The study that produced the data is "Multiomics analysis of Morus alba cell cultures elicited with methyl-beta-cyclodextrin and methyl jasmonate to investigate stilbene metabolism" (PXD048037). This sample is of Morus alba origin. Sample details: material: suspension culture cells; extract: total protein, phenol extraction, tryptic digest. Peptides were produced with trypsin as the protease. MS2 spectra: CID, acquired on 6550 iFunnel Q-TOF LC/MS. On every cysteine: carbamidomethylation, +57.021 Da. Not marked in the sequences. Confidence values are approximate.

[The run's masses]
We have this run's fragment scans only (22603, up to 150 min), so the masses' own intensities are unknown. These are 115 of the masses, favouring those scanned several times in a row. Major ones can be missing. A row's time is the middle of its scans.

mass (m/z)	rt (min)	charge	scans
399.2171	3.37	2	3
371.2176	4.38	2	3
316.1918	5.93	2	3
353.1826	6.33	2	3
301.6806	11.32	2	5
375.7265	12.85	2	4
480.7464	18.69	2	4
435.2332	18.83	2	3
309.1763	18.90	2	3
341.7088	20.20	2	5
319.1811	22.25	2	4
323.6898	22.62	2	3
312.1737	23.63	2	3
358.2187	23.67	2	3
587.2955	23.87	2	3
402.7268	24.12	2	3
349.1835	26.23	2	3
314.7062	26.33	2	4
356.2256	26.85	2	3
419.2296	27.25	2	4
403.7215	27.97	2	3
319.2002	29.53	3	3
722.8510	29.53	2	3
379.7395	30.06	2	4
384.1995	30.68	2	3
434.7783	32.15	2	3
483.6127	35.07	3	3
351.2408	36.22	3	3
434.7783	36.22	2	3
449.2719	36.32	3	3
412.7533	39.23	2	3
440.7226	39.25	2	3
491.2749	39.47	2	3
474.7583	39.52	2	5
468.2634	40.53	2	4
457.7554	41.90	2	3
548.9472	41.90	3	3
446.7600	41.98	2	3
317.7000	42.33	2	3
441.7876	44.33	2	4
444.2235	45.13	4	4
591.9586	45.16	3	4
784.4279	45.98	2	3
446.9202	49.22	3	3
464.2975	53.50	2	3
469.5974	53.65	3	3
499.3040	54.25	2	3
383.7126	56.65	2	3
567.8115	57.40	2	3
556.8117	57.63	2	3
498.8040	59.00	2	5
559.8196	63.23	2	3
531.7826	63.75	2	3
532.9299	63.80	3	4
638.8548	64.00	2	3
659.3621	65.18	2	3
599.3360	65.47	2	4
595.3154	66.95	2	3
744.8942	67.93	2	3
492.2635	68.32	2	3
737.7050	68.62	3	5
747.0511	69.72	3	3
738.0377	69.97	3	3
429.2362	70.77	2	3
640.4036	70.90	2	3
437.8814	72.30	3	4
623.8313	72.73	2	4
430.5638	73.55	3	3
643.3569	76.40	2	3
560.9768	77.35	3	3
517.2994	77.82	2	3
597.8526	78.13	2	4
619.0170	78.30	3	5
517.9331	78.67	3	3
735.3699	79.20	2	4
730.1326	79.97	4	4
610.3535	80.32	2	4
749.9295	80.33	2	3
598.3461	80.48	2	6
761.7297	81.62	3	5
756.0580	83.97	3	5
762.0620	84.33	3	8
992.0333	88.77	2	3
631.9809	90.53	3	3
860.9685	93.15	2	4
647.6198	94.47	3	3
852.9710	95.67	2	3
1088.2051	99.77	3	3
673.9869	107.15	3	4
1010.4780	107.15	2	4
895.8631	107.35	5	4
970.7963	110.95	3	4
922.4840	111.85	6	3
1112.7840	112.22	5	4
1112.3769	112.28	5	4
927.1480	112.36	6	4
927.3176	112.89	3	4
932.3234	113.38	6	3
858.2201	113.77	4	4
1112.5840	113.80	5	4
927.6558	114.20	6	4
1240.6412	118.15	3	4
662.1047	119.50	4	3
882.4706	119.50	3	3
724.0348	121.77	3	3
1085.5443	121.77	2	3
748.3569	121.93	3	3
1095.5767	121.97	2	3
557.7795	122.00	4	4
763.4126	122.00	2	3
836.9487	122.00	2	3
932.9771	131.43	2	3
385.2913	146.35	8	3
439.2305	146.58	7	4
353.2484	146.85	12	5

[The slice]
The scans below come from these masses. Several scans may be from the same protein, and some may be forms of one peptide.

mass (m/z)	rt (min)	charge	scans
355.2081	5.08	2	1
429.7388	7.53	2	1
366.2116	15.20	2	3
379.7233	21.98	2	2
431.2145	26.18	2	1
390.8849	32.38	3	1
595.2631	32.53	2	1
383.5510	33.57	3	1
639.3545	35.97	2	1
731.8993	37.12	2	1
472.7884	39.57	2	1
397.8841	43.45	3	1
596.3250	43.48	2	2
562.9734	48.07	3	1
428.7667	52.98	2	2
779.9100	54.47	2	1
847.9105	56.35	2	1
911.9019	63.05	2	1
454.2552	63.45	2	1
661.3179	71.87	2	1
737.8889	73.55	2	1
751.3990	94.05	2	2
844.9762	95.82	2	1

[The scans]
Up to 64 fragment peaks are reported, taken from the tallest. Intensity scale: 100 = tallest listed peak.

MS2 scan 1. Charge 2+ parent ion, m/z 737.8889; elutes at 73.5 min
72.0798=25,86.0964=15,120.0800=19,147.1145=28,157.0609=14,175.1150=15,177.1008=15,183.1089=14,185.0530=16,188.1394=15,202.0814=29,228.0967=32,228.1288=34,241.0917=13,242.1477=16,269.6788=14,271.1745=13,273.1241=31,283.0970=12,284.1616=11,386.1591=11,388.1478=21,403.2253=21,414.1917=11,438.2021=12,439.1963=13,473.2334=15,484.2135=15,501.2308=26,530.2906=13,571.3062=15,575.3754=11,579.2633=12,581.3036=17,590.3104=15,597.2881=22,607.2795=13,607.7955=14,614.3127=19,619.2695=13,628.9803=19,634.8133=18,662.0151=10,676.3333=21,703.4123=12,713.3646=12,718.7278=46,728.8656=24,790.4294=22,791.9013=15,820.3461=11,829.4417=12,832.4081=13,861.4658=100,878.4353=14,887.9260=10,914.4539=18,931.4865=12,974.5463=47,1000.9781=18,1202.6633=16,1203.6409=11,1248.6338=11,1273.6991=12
Ranking:
  SNADLIASLTLNDK, probability 0.99
Source protein: Mitochondrial outer membrane protein porin of 34 kDa (L484_001516, W9QZM5, Morus notabilis)
Interpreted peaks: immonium L/I 86.0964, y1 147.1145, b2-NH3 185.0530, b2 202.0814, b3 273.1241, b4 388.1478, a5 473.2334, b5 501.2308, y5 590.3104, b6-NH3 597.2881, b6 614.3127, y6 703.4123, y7 790.4294, y8 861.4658, y9 974.5463, y11 1202.6633, y12 1273.6991

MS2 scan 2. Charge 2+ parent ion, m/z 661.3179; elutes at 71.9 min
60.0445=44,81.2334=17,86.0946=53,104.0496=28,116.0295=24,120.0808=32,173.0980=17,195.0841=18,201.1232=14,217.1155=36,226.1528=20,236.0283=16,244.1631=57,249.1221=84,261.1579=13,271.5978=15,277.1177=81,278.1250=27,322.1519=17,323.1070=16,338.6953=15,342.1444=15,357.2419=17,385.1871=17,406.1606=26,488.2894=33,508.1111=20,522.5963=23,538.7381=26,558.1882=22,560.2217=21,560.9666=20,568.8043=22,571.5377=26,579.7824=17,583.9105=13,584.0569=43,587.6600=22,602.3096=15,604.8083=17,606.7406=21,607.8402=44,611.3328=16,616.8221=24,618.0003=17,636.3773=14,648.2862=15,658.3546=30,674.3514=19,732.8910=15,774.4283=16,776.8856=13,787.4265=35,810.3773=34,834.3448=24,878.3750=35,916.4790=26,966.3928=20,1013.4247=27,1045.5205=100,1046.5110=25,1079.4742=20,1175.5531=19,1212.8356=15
Ranking: no peptide assigned

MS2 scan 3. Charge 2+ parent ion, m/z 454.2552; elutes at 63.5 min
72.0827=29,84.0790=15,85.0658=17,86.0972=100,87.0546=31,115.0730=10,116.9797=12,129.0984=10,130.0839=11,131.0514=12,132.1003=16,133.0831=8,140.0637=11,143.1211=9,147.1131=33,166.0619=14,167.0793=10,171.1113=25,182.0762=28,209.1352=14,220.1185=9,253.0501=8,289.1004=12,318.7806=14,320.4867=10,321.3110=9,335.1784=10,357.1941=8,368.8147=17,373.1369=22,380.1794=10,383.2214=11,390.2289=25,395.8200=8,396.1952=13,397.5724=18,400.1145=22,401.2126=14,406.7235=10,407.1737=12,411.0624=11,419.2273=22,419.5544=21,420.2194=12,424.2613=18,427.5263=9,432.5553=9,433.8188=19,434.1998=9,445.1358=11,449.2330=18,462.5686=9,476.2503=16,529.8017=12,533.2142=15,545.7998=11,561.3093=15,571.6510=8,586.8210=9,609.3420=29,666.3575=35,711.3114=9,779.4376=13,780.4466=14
Ranking:
  GALGWYLK, probability 0.95
Source protein: Uncharacterized protein (L484_022329, W9QJ52, Morus notabilis)
Interpreted peaks: immonium L/I 86.0972, y1-NH3 130.0839, y1 147.1131, LGW internal 357.1941, y6 2+ 390.2289, GWY internal 407.1737, y4 609.3420, y5 666.3575, y6 779.4376, y6 iso1 780.4466

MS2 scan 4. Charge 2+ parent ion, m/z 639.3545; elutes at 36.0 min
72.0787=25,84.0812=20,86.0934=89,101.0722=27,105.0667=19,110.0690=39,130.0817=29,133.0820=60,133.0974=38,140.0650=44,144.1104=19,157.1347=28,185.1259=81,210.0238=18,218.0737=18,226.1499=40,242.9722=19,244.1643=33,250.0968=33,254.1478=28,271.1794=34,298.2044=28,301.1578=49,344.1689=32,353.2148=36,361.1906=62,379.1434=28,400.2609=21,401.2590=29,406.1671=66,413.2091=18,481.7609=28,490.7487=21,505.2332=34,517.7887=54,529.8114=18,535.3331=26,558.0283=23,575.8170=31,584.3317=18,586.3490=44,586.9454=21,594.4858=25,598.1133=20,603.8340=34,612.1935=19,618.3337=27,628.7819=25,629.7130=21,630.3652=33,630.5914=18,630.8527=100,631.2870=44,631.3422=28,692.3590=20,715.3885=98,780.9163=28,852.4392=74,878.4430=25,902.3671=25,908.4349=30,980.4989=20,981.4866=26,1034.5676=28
Ranking:
  ALIQHEWRPK, probability 0.90
Source protein: Mitochondrial outer membrane protein porin of 34 kDa (L484_001516, W9QZM5, Morus notabilis)
Interpreted peaks: immonium K-NH3 84.0812, immonium L/I 86.0934, immonium H 110.0690, a2 157.1347, b2 185.1259, y2 244.1643, b3 298.2044, y3 400.2609, y7-H2O 2+ 481.7609, y7 2+ 490.7487, b8 2+ 517.7887, y4 586.3490, y9 2+ 603.8340, parent-H2O 2+ 630.3652, parent-NH3 2+ 630.8527, b6 692.3590, y5 715.3885, y6 852.4392, b7 878.4430, y7 980.4989, b8 1034.5676

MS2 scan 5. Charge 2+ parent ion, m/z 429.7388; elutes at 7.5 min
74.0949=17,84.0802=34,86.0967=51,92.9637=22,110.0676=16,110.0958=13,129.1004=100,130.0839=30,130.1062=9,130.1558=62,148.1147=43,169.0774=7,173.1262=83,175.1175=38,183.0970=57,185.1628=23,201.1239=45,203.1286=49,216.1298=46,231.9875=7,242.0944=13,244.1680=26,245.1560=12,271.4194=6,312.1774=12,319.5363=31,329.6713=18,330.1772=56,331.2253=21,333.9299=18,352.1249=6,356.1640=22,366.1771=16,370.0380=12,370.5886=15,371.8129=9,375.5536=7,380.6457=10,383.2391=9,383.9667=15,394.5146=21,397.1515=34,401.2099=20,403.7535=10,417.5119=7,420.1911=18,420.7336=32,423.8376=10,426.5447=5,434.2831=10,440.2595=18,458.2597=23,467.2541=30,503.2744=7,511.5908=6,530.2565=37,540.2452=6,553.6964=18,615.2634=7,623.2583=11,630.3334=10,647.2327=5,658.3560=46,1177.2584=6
Ranking:
  SLKEPER, probability 0.85
  anything else, probability 0.15
Source protein: 60S ribosomal protein L12 (L484_007651, W9R6G5, Morus notabilis)
Interpreted peaks: immonium K-NH3 84.0802, immonium L/I 86.0967, a2 173.1262, y1 175.1175, b2 201.1239, y3 401.2099, parent-H2O 2+ 420.7336, b4 458.2597, y4 530.2565, y5 658.3560

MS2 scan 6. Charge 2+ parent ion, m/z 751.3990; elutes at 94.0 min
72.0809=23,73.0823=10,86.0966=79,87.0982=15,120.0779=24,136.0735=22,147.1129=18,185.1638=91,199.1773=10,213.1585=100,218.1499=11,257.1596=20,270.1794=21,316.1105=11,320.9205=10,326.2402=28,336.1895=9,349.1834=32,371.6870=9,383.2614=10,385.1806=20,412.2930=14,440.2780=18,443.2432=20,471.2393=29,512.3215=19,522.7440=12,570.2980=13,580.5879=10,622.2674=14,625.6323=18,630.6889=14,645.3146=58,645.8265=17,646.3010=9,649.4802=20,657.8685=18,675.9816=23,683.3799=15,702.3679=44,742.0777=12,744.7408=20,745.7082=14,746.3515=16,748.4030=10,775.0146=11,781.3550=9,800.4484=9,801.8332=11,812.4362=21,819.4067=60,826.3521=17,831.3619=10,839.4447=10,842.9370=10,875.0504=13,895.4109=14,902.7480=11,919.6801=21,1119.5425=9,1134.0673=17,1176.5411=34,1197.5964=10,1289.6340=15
Ranking:
  VLLGGGWPEMIMAK, probability 0.99
Source protein: CCT-beta (L484_011662, W9S424, Morus notabilis)
Interpreted peaks: immonium V 72.0809, immonium L/I 86.0966, y1 147.1129, a2 185.1638, b2 213.1585, y2 218.1499, b3 326.2402, y3 349.1834, b4 383.2614, b5 440.2780, y9-H2O 2+ 522.7440, y12 2+ 645.3146, b7 683.3799, y7 819.4067, y10 1119.5425, y11 1176.5411, y12 1289.6340

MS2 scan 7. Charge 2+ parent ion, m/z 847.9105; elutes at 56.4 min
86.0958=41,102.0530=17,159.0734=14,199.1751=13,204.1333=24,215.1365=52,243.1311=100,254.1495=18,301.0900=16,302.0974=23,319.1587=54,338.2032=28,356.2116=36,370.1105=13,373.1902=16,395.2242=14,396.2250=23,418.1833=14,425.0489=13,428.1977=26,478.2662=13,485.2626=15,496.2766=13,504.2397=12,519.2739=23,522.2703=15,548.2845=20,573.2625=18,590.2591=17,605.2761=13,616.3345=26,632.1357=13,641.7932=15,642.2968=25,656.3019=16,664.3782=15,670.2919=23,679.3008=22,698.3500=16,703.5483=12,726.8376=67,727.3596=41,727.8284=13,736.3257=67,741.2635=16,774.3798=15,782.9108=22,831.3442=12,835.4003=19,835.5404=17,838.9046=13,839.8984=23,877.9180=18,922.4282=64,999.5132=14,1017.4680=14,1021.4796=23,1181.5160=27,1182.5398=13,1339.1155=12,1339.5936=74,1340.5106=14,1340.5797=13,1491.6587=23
Ranking:
  EILGTCVSVGCTVDGK, probability 0.99
Source protein: 60S ribosomal protein L12 (L484_007651, W9R6G5, Morus notabilis)
Interpreted peaks: immonium L/I 86.0958, a1 102.0530, GT internal 159.0734, y2 204.1333, a2 215.1365, b2 243.1311, y3 319.1587, b3-H2O 338.2032, b3 356.2116, b4-H2O 395.2242, b5-H2O 496.2766, y5 519.2739, y12 2+ 641.7932, b6-H2O 656.3019, y13 2+ 670.2919, y6 679.3008, y14 2+ 726.8376, y7 736.3257, y15-H2O 2+ 774.3798, y8 835.4003, parent-H2O 2+ 838.9046, y9 922.4282, y10 1021.4796, y11 1181.5160, y13 1339.5936, b14 1491.6587

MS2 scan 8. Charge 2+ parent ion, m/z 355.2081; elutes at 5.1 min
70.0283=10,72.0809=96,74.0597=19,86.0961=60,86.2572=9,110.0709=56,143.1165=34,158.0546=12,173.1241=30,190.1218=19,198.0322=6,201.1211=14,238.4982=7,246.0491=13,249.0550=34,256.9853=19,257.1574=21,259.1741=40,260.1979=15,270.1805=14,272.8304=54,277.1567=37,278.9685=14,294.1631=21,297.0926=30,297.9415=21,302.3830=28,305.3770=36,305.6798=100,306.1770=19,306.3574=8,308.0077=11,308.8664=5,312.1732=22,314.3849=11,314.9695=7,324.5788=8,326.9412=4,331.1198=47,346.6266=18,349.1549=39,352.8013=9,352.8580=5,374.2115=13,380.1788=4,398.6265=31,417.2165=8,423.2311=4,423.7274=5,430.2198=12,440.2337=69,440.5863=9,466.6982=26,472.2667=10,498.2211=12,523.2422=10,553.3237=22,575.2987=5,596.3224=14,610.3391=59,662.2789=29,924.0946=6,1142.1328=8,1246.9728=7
Ranking: no peptide assigned

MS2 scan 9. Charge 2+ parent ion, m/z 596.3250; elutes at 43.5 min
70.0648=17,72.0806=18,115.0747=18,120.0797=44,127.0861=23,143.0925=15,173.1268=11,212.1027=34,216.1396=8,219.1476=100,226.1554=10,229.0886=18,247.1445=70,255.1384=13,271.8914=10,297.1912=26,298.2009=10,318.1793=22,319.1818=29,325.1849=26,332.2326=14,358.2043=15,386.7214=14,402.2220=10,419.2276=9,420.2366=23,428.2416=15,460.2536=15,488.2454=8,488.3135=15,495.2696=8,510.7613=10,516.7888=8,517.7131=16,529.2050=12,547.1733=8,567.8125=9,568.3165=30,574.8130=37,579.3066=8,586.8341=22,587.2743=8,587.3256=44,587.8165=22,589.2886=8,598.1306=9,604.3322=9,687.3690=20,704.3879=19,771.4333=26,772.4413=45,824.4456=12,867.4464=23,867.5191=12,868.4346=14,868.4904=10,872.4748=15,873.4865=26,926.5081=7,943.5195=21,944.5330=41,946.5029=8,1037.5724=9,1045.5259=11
Ranking:
  GPGLYTDIGK[+43.0058]K, probability 0.75
  GPGLYTDIGKK[+43.0058], probability 0.10
Source protein: Mitochondrial outer membrane protein porin of 34 kDa (L484_001516, W9QZM5, Morus notabilis)
Interpreted peaks (top candidate): immonium P 70.0648, a2 127.0861, b3 212.1027, a4 297.1912, b4 325.1849, y3-NH3 358.2043, a5 460.2536, b5 488.2454, y4 488.3135, y9-NH3 2+ 510.7613, y10 2+ 567.8125, parent-H2O 2+ 587.3256, parent-NH3 2+ 587.8165, b6 589.2886, y6-NH3 687.3690, y6 704.3879, y7 867.4464, y9 1037.5724, b10 1045.5259

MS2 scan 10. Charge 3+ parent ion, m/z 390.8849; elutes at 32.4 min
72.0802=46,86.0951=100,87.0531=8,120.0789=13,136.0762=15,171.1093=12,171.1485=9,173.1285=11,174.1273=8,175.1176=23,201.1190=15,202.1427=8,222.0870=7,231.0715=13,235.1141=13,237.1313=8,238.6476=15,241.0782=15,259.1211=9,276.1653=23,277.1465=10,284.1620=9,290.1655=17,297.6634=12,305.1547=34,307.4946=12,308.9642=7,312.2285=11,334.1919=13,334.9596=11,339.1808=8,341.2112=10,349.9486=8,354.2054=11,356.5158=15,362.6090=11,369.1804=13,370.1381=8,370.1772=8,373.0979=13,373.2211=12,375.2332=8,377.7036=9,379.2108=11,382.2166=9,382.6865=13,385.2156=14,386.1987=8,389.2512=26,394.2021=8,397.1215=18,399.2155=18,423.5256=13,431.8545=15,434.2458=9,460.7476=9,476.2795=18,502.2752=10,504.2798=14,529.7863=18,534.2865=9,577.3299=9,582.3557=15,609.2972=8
Ranking:
  LTHLETSITR, probability 0.98
Source protein: CCR4-NOT transcription complex subunit 3 (L484_025148, W9RL65, Morus notabilis)
Interpreted peaks: immonium L/I 86.0951, y1 175.1176, y4 2+ 238.6476, y2 276.1653, b5 2+ 297.6634, b3-H2O 334.1919, b6-H2O 2+ 339.1808, parent-NH3 3+ 385.2156, y3 389.2512, y4 476.2795, y5 577.3299

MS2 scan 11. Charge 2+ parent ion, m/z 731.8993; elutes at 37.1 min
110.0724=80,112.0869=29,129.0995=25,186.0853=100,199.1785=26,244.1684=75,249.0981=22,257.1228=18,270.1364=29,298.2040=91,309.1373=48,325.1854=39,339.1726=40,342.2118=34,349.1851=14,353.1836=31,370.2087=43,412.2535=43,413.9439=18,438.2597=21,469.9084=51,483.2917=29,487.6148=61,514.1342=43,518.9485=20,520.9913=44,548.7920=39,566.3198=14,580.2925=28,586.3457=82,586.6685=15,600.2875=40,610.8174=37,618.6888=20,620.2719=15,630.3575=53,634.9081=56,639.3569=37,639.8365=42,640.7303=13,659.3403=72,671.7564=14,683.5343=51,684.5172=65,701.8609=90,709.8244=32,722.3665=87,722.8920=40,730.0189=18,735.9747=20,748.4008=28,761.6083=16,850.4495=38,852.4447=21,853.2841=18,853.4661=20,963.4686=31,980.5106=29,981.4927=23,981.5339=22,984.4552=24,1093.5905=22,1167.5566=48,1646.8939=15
Against scan 4, the neutral mass is about 185.09 Da heavier. Recurring here: scan 4's y2, y4, y6 and y7. Moved by the same mass: scan 4's b2 to 370.2087 (b4 here), b3 to 483.2917 (b5 here).
Ranking:
  ANALIQHEWRPK, probability 0.99
Source protein: Mitochondrial outer membrane protein porin of 34 kDa (L484_001516, W9QZM5, Morus notabilis)
Interpreted peaks: immonium H 110.0724, immonium R-NH3 112.0869, b2 186.0853, y2 244.1684, b3 257.1228, a4 342.2118, b4-NH3 353.1836, b4 370.2087, NALI internal 412.2535, b5 483.2917, y4 586.3457, y10-H2O 2+ 630.3575, y10 2+ 639.3569, parent-H2O 2+ 722.8920, b7 748.4008, y6 852.4447, y7-NH3 963.4686, y7 980.5106, y8 1093.5905

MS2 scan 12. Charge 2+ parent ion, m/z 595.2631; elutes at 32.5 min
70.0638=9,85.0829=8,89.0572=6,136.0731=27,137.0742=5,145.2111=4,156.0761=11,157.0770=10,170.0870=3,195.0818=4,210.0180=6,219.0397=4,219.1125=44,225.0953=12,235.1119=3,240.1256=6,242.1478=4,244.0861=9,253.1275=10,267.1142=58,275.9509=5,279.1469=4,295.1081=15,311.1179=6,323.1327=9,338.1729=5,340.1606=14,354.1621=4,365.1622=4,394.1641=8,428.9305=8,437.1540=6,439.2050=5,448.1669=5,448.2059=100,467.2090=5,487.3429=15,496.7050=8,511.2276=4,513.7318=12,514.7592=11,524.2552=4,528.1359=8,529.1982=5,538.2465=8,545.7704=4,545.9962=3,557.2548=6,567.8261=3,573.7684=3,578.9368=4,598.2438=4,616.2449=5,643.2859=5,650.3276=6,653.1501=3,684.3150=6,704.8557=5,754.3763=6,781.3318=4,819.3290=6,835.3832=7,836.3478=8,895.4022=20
Ranking:
  YMPNQAMTPH, probability 0.98
Source protein: Formate dehydrogenase, mitochondrial (L484_008428, W9SX88, Morus notabilis)
Interpreted peaks: immonium P 70.0638, immonium Y 136.0731, y1 156.0761, y2 253.1275, a2 267.1142, b2 295.1081, PNQ internal 340.1606, y8-H2O 2+ 439.2050, y8 2+ 448.2059, y4-H2O 467.2090, y9 2+ 513.7318, y5-H2O 538.2465, b5-H2O 616.2449, PNQAMT internal 643.2859, y6 684.3150, y7-NH3 781.3318, b7-NH3 819.3290, b7 836.3478, y8 895.4022

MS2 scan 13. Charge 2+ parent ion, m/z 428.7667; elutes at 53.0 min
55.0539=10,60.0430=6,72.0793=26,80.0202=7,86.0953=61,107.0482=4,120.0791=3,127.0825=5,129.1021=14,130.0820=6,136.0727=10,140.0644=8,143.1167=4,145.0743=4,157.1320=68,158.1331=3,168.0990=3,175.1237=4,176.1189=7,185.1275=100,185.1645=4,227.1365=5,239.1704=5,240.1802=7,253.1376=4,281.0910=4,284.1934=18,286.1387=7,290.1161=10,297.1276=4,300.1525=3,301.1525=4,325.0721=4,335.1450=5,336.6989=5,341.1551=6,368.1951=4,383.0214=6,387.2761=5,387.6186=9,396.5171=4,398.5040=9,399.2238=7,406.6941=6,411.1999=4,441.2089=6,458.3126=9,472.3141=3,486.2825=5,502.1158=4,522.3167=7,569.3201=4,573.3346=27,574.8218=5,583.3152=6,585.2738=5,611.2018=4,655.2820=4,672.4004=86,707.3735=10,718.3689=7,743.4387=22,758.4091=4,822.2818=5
Ranking:
  LAVDAVLR, probability 0.99
Source protein: CCT-beta (L484_011662, W9S424, Morus notabilis)
Interpreted peaks: immonium V 72.0793, immonium L/I 86.0953, a2 157.1320, a2 iso1 158.1331, b2 185.1275, b3 284.1934, AVD internal 286.1387, y6 2+ 336.6989, y3 387.2761, b4 399.2238, y4 458.3126, b6 569.3201, y5 573.3346, y6 672.4004, y7 743.4387

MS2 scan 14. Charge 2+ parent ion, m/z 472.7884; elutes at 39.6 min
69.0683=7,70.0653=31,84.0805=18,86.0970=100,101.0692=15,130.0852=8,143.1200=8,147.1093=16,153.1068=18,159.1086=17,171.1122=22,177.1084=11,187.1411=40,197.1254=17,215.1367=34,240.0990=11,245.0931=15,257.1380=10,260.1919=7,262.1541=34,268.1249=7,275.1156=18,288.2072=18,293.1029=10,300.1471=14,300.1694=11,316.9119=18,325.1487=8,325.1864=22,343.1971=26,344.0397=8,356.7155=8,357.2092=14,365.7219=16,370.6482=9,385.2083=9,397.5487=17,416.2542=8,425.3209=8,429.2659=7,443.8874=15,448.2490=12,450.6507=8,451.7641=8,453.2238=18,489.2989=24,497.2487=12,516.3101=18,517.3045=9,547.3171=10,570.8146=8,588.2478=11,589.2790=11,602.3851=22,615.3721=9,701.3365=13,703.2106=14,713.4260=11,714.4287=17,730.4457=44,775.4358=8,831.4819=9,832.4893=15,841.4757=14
Ranking:
  LTQLTQLK, probability 0.90
Source protein: DNA-damage-repair/toleration protein (L484_012628, W9SHL7, Morus notabilis)
Interpreted peaks: immonium K-NH3 84.0805, immonium L/I 86.0970, immonium Q 101.0692, y1-NH3 130.0852, y1 147.1093, a2 187.1411, b2-H2O 197.1254, b2 215.1367, y2 260.1919, b3-H2O 325.1864, b3 343.1971, y6-H2O 2+ 356.7155, y6-NH3 2+ 357.2092, y6 2+ 365.7219, y7 2+ 416.2542, y4 489.2989, y5 602.3851, y6-NH3 713.4260, y6 730.4457, y7 831.4819

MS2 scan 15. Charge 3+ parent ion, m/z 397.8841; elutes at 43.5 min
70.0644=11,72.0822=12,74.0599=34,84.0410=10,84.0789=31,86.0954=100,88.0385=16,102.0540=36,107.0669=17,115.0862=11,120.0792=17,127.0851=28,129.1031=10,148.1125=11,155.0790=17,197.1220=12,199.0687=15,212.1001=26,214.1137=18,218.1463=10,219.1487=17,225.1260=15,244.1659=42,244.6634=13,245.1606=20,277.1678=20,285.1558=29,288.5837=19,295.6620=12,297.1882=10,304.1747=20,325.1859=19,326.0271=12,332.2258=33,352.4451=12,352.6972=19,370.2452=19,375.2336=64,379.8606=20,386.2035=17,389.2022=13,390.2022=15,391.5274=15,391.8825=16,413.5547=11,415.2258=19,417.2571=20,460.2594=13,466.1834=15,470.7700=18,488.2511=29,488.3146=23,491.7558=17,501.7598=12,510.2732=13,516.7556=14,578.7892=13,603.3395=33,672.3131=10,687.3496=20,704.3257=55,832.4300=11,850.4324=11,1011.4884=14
Ranking:
  GPGLYTDIGK[+43.0058]K, probability 0.60
  GPGLYTDIGKK[+43.0058], probability 0.30
Source protein: Mitochondrial outer membrane protein porin of 34 kDa (L484_001516, W9QZM5, Morus notabilis)
Interpreted peaks (top candidate): immonium P 70.0644, y1 2+ 74.0599, immonium L/I 86.0954, immonium D 88.0385, a2 127.0851, y1-H2O 129.1031, b2 155.0790, b3 212.1001, y4 2+ 244.6634, a4 297.1882, b4 325.1859, y6 2+ 352.6972, y3 375.2336, parent-H2O 3+ 391.8825, b5 488.2511, y4 488.3146, y9-H2O 2+ 510.2732, y5 603.3395, b7 704.3257, y7-NH3 850.4324

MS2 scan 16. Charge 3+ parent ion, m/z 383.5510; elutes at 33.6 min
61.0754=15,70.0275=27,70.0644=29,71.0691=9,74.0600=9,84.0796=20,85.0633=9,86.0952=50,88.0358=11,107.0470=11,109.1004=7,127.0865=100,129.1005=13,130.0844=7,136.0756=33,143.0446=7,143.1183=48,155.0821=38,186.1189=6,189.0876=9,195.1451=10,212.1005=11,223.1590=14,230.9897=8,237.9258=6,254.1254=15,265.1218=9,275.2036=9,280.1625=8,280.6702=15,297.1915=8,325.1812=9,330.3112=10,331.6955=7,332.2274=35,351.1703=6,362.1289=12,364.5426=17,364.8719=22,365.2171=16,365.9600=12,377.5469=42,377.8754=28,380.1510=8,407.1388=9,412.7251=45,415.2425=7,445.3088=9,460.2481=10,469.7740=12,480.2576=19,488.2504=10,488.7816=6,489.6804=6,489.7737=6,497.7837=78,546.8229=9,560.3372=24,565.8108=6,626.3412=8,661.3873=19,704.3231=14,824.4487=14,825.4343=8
Ranking:
  GPGLYTDIGKK, probability 0.99
Source protein: Mitochondrial outer membrane protein porin of 34 kDa (L484_001516, W9QZM5, Morus notabilis)
Interpreted peaks: immonium P 70.0644, y1 2+ 74.0600, immonium K-NH3 84.0796, immonium L/I 86.0952, a2 127.0865, y1-H2O 129.1005, y1-NH3 130.0844, immonium Y 136.0756, b2 155.0821, b3 212.1005, y4 2+ 223.1590, y2 275.2036, y5 2+ 280.6702, a4 297.1915, b4 325.1812, y3 332.2274, parent-H2O 3+ 377.5469, parent-NH3 3+ 377.8754, y7 2+ 412.7251, y4 445.3088, b5 488.2504, y9-H2O 2+ 488.7816, y9 2+ 497.7837, y5 560.3372, y6 661.3873, b7 704.3231, y7 824.4487

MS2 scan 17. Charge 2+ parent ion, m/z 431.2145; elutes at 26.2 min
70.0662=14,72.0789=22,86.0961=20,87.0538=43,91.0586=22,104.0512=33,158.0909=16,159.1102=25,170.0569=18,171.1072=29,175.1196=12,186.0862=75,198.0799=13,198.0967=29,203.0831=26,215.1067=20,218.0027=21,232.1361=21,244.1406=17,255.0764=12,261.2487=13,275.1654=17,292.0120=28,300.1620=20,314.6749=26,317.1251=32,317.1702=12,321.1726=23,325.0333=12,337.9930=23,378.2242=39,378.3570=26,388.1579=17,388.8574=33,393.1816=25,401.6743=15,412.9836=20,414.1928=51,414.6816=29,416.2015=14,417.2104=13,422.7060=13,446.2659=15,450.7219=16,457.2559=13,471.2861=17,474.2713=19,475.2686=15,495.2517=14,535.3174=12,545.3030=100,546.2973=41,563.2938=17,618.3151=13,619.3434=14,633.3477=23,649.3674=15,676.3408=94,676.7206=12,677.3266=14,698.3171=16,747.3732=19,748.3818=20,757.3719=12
Ranking:
  NAMAELGR, probability 0.99
Source protein: uracil phosphoribosyltransferase (L484_016969, W9QG49, Morus notabilis)
Interpreted peaks: immonium L/I 86.0961, a1 87.0538, immonium M 104.0512, a2 158.0909, y1 175.1196, b2 186.0862, y2 232.1361, b3 317.1251, b4 388.1579, parent-NH3 2+ 422.7060, y4 474.2713, y5 545.3030, y6 676.3408, y7 747.3732

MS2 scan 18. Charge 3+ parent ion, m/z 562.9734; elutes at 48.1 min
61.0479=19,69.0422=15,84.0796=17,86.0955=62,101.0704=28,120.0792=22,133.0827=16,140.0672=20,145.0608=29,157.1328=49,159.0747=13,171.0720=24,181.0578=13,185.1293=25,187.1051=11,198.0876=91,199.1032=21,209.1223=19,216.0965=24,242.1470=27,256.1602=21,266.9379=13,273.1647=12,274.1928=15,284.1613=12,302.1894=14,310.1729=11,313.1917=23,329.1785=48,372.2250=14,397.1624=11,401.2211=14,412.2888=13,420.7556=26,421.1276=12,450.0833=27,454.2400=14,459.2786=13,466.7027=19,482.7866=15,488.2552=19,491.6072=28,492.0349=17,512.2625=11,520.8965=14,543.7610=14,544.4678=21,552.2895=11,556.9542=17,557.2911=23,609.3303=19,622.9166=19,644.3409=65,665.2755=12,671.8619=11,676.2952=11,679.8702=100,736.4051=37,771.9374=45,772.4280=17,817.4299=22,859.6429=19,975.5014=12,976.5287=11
Ranking:
  GSALAALQGTNEEIGKK, probability 0.90
Source protein: Elongation factor Tu (L484_025018, W9QVI5, Morus notabilis)
Interpreted peaks: immonium K-NH3 84.0796, immonium L/I 86.0955, immonium Q 101.0704, b2 145.0608, AL-CO internal 157.1328, SA internal 159.0747, AL internal 185.1293, b3-H2O 198.0876, b3 216.0965, LQ internal 242.1470, b4 329.1785, y9 2+ 488.2552, y10-NH3 2+ 543.7610, y10 2+ 552.2895, parent-H2O 3+ 556.9542, parent-NH3 3+ 557.2911, y12 2+ 644.3409, y13 2+ 679.8702, y14 2+ 736.4051, y15 2+ 771.9374, y7 817.4299, y9 975.5014

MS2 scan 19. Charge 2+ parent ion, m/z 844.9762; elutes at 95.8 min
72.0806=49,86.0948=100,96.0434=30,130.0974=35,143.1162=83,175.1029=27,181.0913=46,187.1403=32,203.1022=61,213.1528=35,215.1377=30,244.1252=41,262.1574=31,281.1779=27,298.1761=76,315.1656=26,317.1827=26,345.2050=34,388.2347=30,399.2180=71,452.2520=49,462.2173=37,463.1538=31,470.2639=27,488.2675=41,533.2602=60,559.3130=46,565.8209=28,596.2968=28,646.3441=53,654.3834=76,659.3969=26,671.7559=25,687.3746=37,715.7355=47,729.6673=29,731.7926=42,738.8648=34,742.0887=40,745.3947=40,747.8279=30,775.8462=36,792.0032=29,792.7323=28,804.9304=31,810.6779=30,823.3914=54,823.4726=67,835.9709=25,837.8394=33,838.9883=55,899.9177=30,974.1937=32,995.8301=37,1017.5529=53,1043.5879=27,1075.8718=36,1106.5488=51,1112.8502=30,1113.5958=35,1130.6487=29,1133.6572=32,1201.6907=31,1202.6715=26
Ranking:
  TTLTAAITK[+43.0058]VLAEEGK, probability 0.90
Source protein: Elongation factor Tu (L484_025018, W9QVI5, Morus notabilis)
Interpreted peaks: immonium V 72.0806, immonium L/I 86.0948, b2 203.1022, b3-H2O 298.1761, y3-H2O 315.1656, b4-H2O 399.2180, y4 462.2173, b5-H2O 470.2639, b5 488.2675, y5 533.2602, b6 559.3130, y10 2+ 565.8209, y6 646.3441, b7-H2O 654.3834, y13 2+ 687.3746, y7 745.3947, parent-H2O 2+ 835.9709, y9 1017.5529, y10-NH3 1113.5958, y10 1130.6487, y11 1201.6907

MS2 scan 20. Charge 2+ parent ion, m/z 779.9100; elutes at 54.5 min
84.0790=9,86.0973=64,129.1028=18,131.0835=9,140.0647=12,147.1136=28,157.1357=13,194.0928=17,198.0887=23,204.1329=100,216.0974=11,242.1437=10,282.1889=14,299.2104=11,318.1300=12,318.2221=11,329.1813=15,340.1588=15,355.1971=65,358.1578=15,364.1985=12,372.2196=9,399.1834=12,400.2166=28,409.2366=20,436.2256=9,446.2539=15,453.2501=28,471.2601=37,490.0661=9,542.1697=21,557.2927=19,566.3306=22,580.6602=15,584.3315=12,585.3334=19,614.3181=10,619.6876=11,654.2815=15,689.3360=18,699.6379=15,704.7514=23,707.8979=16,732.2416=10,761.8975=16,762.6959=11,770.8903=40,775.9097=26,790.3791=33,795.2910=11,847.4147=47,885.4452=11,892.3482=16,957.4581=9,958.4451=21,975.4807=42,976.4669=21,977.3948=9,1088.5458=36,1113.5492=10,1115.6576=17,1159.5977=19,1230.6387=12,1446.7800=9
Compared with scan 18, the neutral mass is about 128.09 Da lighter. Shared peaks include that scan's b3 and b4. Moved by the same mass: that scan's y7 to 689.3360 (y6 here), y9 to 847.4147 (y8 here).
Ranking:
  GSALAALQGTNEEIGK, probability 0.99
Source protein: Elongation factor Tu (L484_025018, W9QVI5, Morus notabilis)
Interpreted peaks: immonium L/I 86.0973, y1-H2O 129.1028, y1 147.1136, b3-H2O 198.0887, y2 204.1329, b3 216.0974, b4 329.1813, b5 400.2166, y4 446.2539, b6-H2O 453.2501, b6 471.2601, y5-H2O 557.2927, b7-H2O 566.3306, b7 584.3315, y6 689.3360, parent-H2O 2+ 770.8903, y7 790.3791, y8 847.4147, y9-H2O 957.4581, y9-NH3 958.4451, y9 975.4807, y10 1088.5458, b12 1113.5492, y11 1159.5977, y12 1230.6387

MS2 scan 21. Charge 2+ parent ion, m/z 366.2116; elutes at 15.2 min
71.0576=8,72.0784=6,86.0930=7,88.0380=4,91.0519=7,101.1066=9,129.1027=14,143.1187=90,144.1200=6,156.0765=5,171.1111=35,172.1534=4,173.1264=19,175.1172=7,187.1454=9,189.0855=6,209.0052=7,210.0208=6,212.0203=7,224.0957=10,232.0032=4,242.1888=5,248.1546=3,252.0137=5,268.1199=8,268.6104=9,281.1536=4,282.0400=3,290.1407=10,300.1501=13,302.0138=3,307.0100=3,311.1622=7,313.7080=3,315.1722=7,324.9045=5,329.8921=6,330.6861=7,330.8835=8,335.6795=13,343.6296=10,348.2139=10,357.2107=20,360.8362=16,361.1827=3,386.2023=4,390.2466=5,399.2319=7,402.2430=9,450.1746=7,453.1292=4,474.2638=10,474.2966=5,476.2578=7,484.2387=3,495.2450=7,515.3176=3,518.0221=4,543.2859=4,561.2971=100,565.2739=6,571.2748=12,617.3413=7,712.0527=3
Ranking:
  AVSALDR, probability 0.45
  anything else, probability 0.55
Source protein: DNA-damage-repair/toleration protein (L484_012628, W9SHL7, Morus notabilis), if the peptide is right
Interpreted peaks: immonium V 72.0784, immonium L/I 86.0930, immonium D 88.0380, a2 143.1187, a2 iso1 144.1200, b2 171.1111, y1 175.1172, y5 2+ 281.1536, y2 290.1407, y6 2+ 330.6861, y3-NH3 386.2023, y4 474.2638, y5-H2O 543.2859, y5 561.2971

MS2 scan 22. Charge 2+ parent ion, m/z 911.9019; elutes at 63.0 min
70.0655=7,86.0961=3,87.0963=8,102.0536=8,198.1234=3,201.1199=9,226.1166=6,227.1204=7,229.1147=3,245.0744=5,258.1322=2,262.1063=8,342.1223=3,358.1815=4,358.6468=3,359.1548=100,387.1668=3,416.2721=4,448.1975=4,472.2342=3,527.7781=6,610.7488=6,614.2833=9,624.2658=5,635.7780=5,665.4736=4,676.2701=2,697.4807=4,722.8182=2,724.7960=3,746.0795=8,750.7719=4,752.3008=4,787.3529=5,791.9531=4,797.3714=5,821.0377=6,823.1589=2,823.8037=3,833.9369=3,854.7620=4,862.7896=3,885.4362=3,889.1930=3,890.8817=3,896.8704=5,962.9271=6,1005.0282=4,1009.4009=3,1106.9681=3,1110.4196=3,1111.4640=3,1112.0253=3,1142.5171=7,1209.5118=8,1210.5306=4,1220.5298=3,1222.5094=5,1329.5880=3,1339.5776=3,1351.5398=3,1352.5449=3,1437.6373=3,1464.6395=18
Ranking:
  DLQQEVTDGDVEIPQD plus a sodium ion in place of a proton (+21.982 Da), site not determined, probability 0.40
  anything else, probability 0.60
Source protein: 60S ribosomal protein L12 (L484_007651, W9R6G5, Morus notabilis), if the peptide is right
Interpreted peaks: immonium P 70.0655, immonium L/I 86.0961, immonium E 102.0536, PQ-CO internal 198.1234, a2 201.1199, PQ internal 226.1166, b2 229.1147, y2-NH3 245.0744, y2 262.1063, y3-NH3 342.1223, y3 359.1548, y4 472.2342, b5 614.2833, b7-NH3 797.3714, y9 1009.4009, y11 1209.5118, b11 1222.5094, b12 1351.5398, b12 iso1 1352.5449, b13 1464.6395

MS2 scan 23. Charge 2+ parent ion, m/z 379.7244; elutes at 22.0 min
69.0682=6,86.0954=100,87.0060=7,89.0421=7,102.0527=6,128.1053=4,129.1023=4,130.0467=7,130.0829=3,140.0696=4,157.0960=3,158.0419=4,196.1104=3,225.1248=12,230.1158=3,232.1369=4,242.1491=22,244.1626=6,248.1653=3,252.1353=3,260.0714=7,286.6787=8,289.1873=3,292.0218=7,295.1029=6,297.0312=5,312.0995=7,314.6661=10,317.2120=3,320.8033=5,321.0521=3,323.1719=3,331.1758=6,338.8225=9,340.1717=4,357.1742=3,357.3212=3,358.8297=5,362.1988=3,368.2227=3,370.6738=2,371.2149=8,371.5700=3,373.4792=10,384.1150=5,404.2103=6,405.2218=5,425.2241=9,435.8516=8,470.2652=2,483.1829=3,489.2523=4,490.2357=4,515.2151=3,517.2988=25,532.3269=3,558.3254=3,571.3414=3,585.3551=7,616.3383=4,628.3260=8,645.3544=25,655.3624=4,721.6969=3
Ranking:
  IQIDAAK, probability 0.85
  anything else, probability 0.15
Source protein: NAD(P)-binding domain-containing protein (L484_021269, W9SIH0, Morus notabilis)
Interpreted peaks: immonium L/I 86.0954, y1-H2O 129.1023, b2-NH3 225.1248, b2 242.1491, y3 289.1873, y6-NH3 2+ 314.6661, QID internal 357.1742, parent-NH3 2+ 371.2149, y4 404.2103, b4 470.2652, y5 517.2988, y6-NH3 628.3260, y6 645.3544

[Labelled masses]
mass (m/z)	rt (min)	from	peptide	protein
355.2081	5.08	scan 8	unlabelled	-
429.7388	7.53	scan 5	SLKEPER	60S ribosomal protein L12 (W9R6G5)
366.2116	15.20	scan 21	AVSALDR (only a guess)	DNA-damage-repair/toleration protein (W9SHL7), if the peptide is right
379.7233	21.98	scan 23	IQIDAAK	NAD(P)-binding domain-containing protein (W9SIH0)
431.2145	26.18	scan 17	NAMAELGR	uracil phosphoribosyltransferase (W9QG49)
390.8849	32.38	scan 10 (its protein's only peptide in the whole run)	LTHLETSITR	CCR4-NOT transcription complex subunit 3 (W9RL65) (rests on one peptide)
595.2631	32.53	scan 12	YMPNQAMTPH	Formate dehydrogenase, mitochondrial (W9SX88)
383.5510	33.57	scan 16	GPGLYTDIGKK	Mitochondrial outer membrane protein porin of 34 kDa (W9QZM5)
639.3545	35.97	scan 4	ALIQHEWRPK	Mitochondrial outer membrane protein porin of 34 kDa (W9QZM5)
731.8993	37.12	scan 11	ANALIQHEWRPK	Mitochondrial outer membrane protein porin of 34 kDa (W9QZM5)
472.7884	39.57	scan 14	LTQLTQLK	DNA-damage-repair/toleration protein (W9SHL7)
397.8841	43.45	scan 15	GPGLYTDIGK[+43.0058]K (site uncertain)	Mitochondrial outer membrane protein porin of 34 kDa (W9QZM5)
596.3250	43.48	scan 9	GPGLYTDIGK[+43.0058]K (site uncertain)	Mitochondrial outer membrane protein porin of 34 kDa (W9QZM5)
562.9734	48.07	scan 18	GSALAALQGTNEEIGKK	Elongation factor Tu (W9QVI5)
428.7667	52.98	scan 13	LAVDAVLR	CCT-beta (W9S424)
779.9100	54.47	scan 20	GSALAALQGTNEEIGK	Elongation factor Tu (W9QVI5)
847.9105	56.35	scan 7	EILGTCVSVGCTVDGK	60S ribosomal protein L12 (W9R6G5)
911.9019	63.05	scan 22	DLQQEVTDGDVEIPQD with a sodium ion in place of a proton (+21.982 Da); the site is not settled (only a guess)	60S ribosomal protein L12 (W9R6G5), if the peptide is right
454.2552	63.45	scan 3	GALGWYLK	Uncharacterized protein (W9QJ52)
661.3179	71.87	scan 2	unlabelled	-
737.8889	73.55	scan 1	SNADLIASLTLNDK	Mitochondrial outer membrane protein porin of 34 kDa (W9QZM5)
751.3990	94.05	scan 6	VLLGGGWPEMIMAK	CCT-beta (W9S424)
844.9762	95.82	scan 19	TTLTAAITK[+43.0058]VLAEEGK	Elongation factor Tu (W9QVI5)

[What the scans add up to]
- Scans 1, 4, 9, 11, 15 and 16: 4 peptides of Mitochondrial outer membrane protein porin of 34 kDa (L484_001516, W9QZM5, Morus notabilis). These scans cover residues 4-14, 165-178 and 237-248 of its 276 residues.
- Scans 5 and 7: 2 peptides of 60S ribosomal protein L12 (L484_007651, W9R6G5, Morus notabilis). These scans cover residues 85-91 and 132-147 of its 166 residues. Scan 22 may belong here too.
- Scans 6 and 13: 2 peptides of CCT-beta (L484_011662, W9S424, Morus notabilis). These scans cover residues 237-244 and 461-474 of its 587 residues.
- Scans 18, 19 and 20: 3 peptides of Elongation factor Tu (L484_025018, W9QVI5, Morus notabilis). These scans cover residues 102-117 and 249-265 of its 473 residues.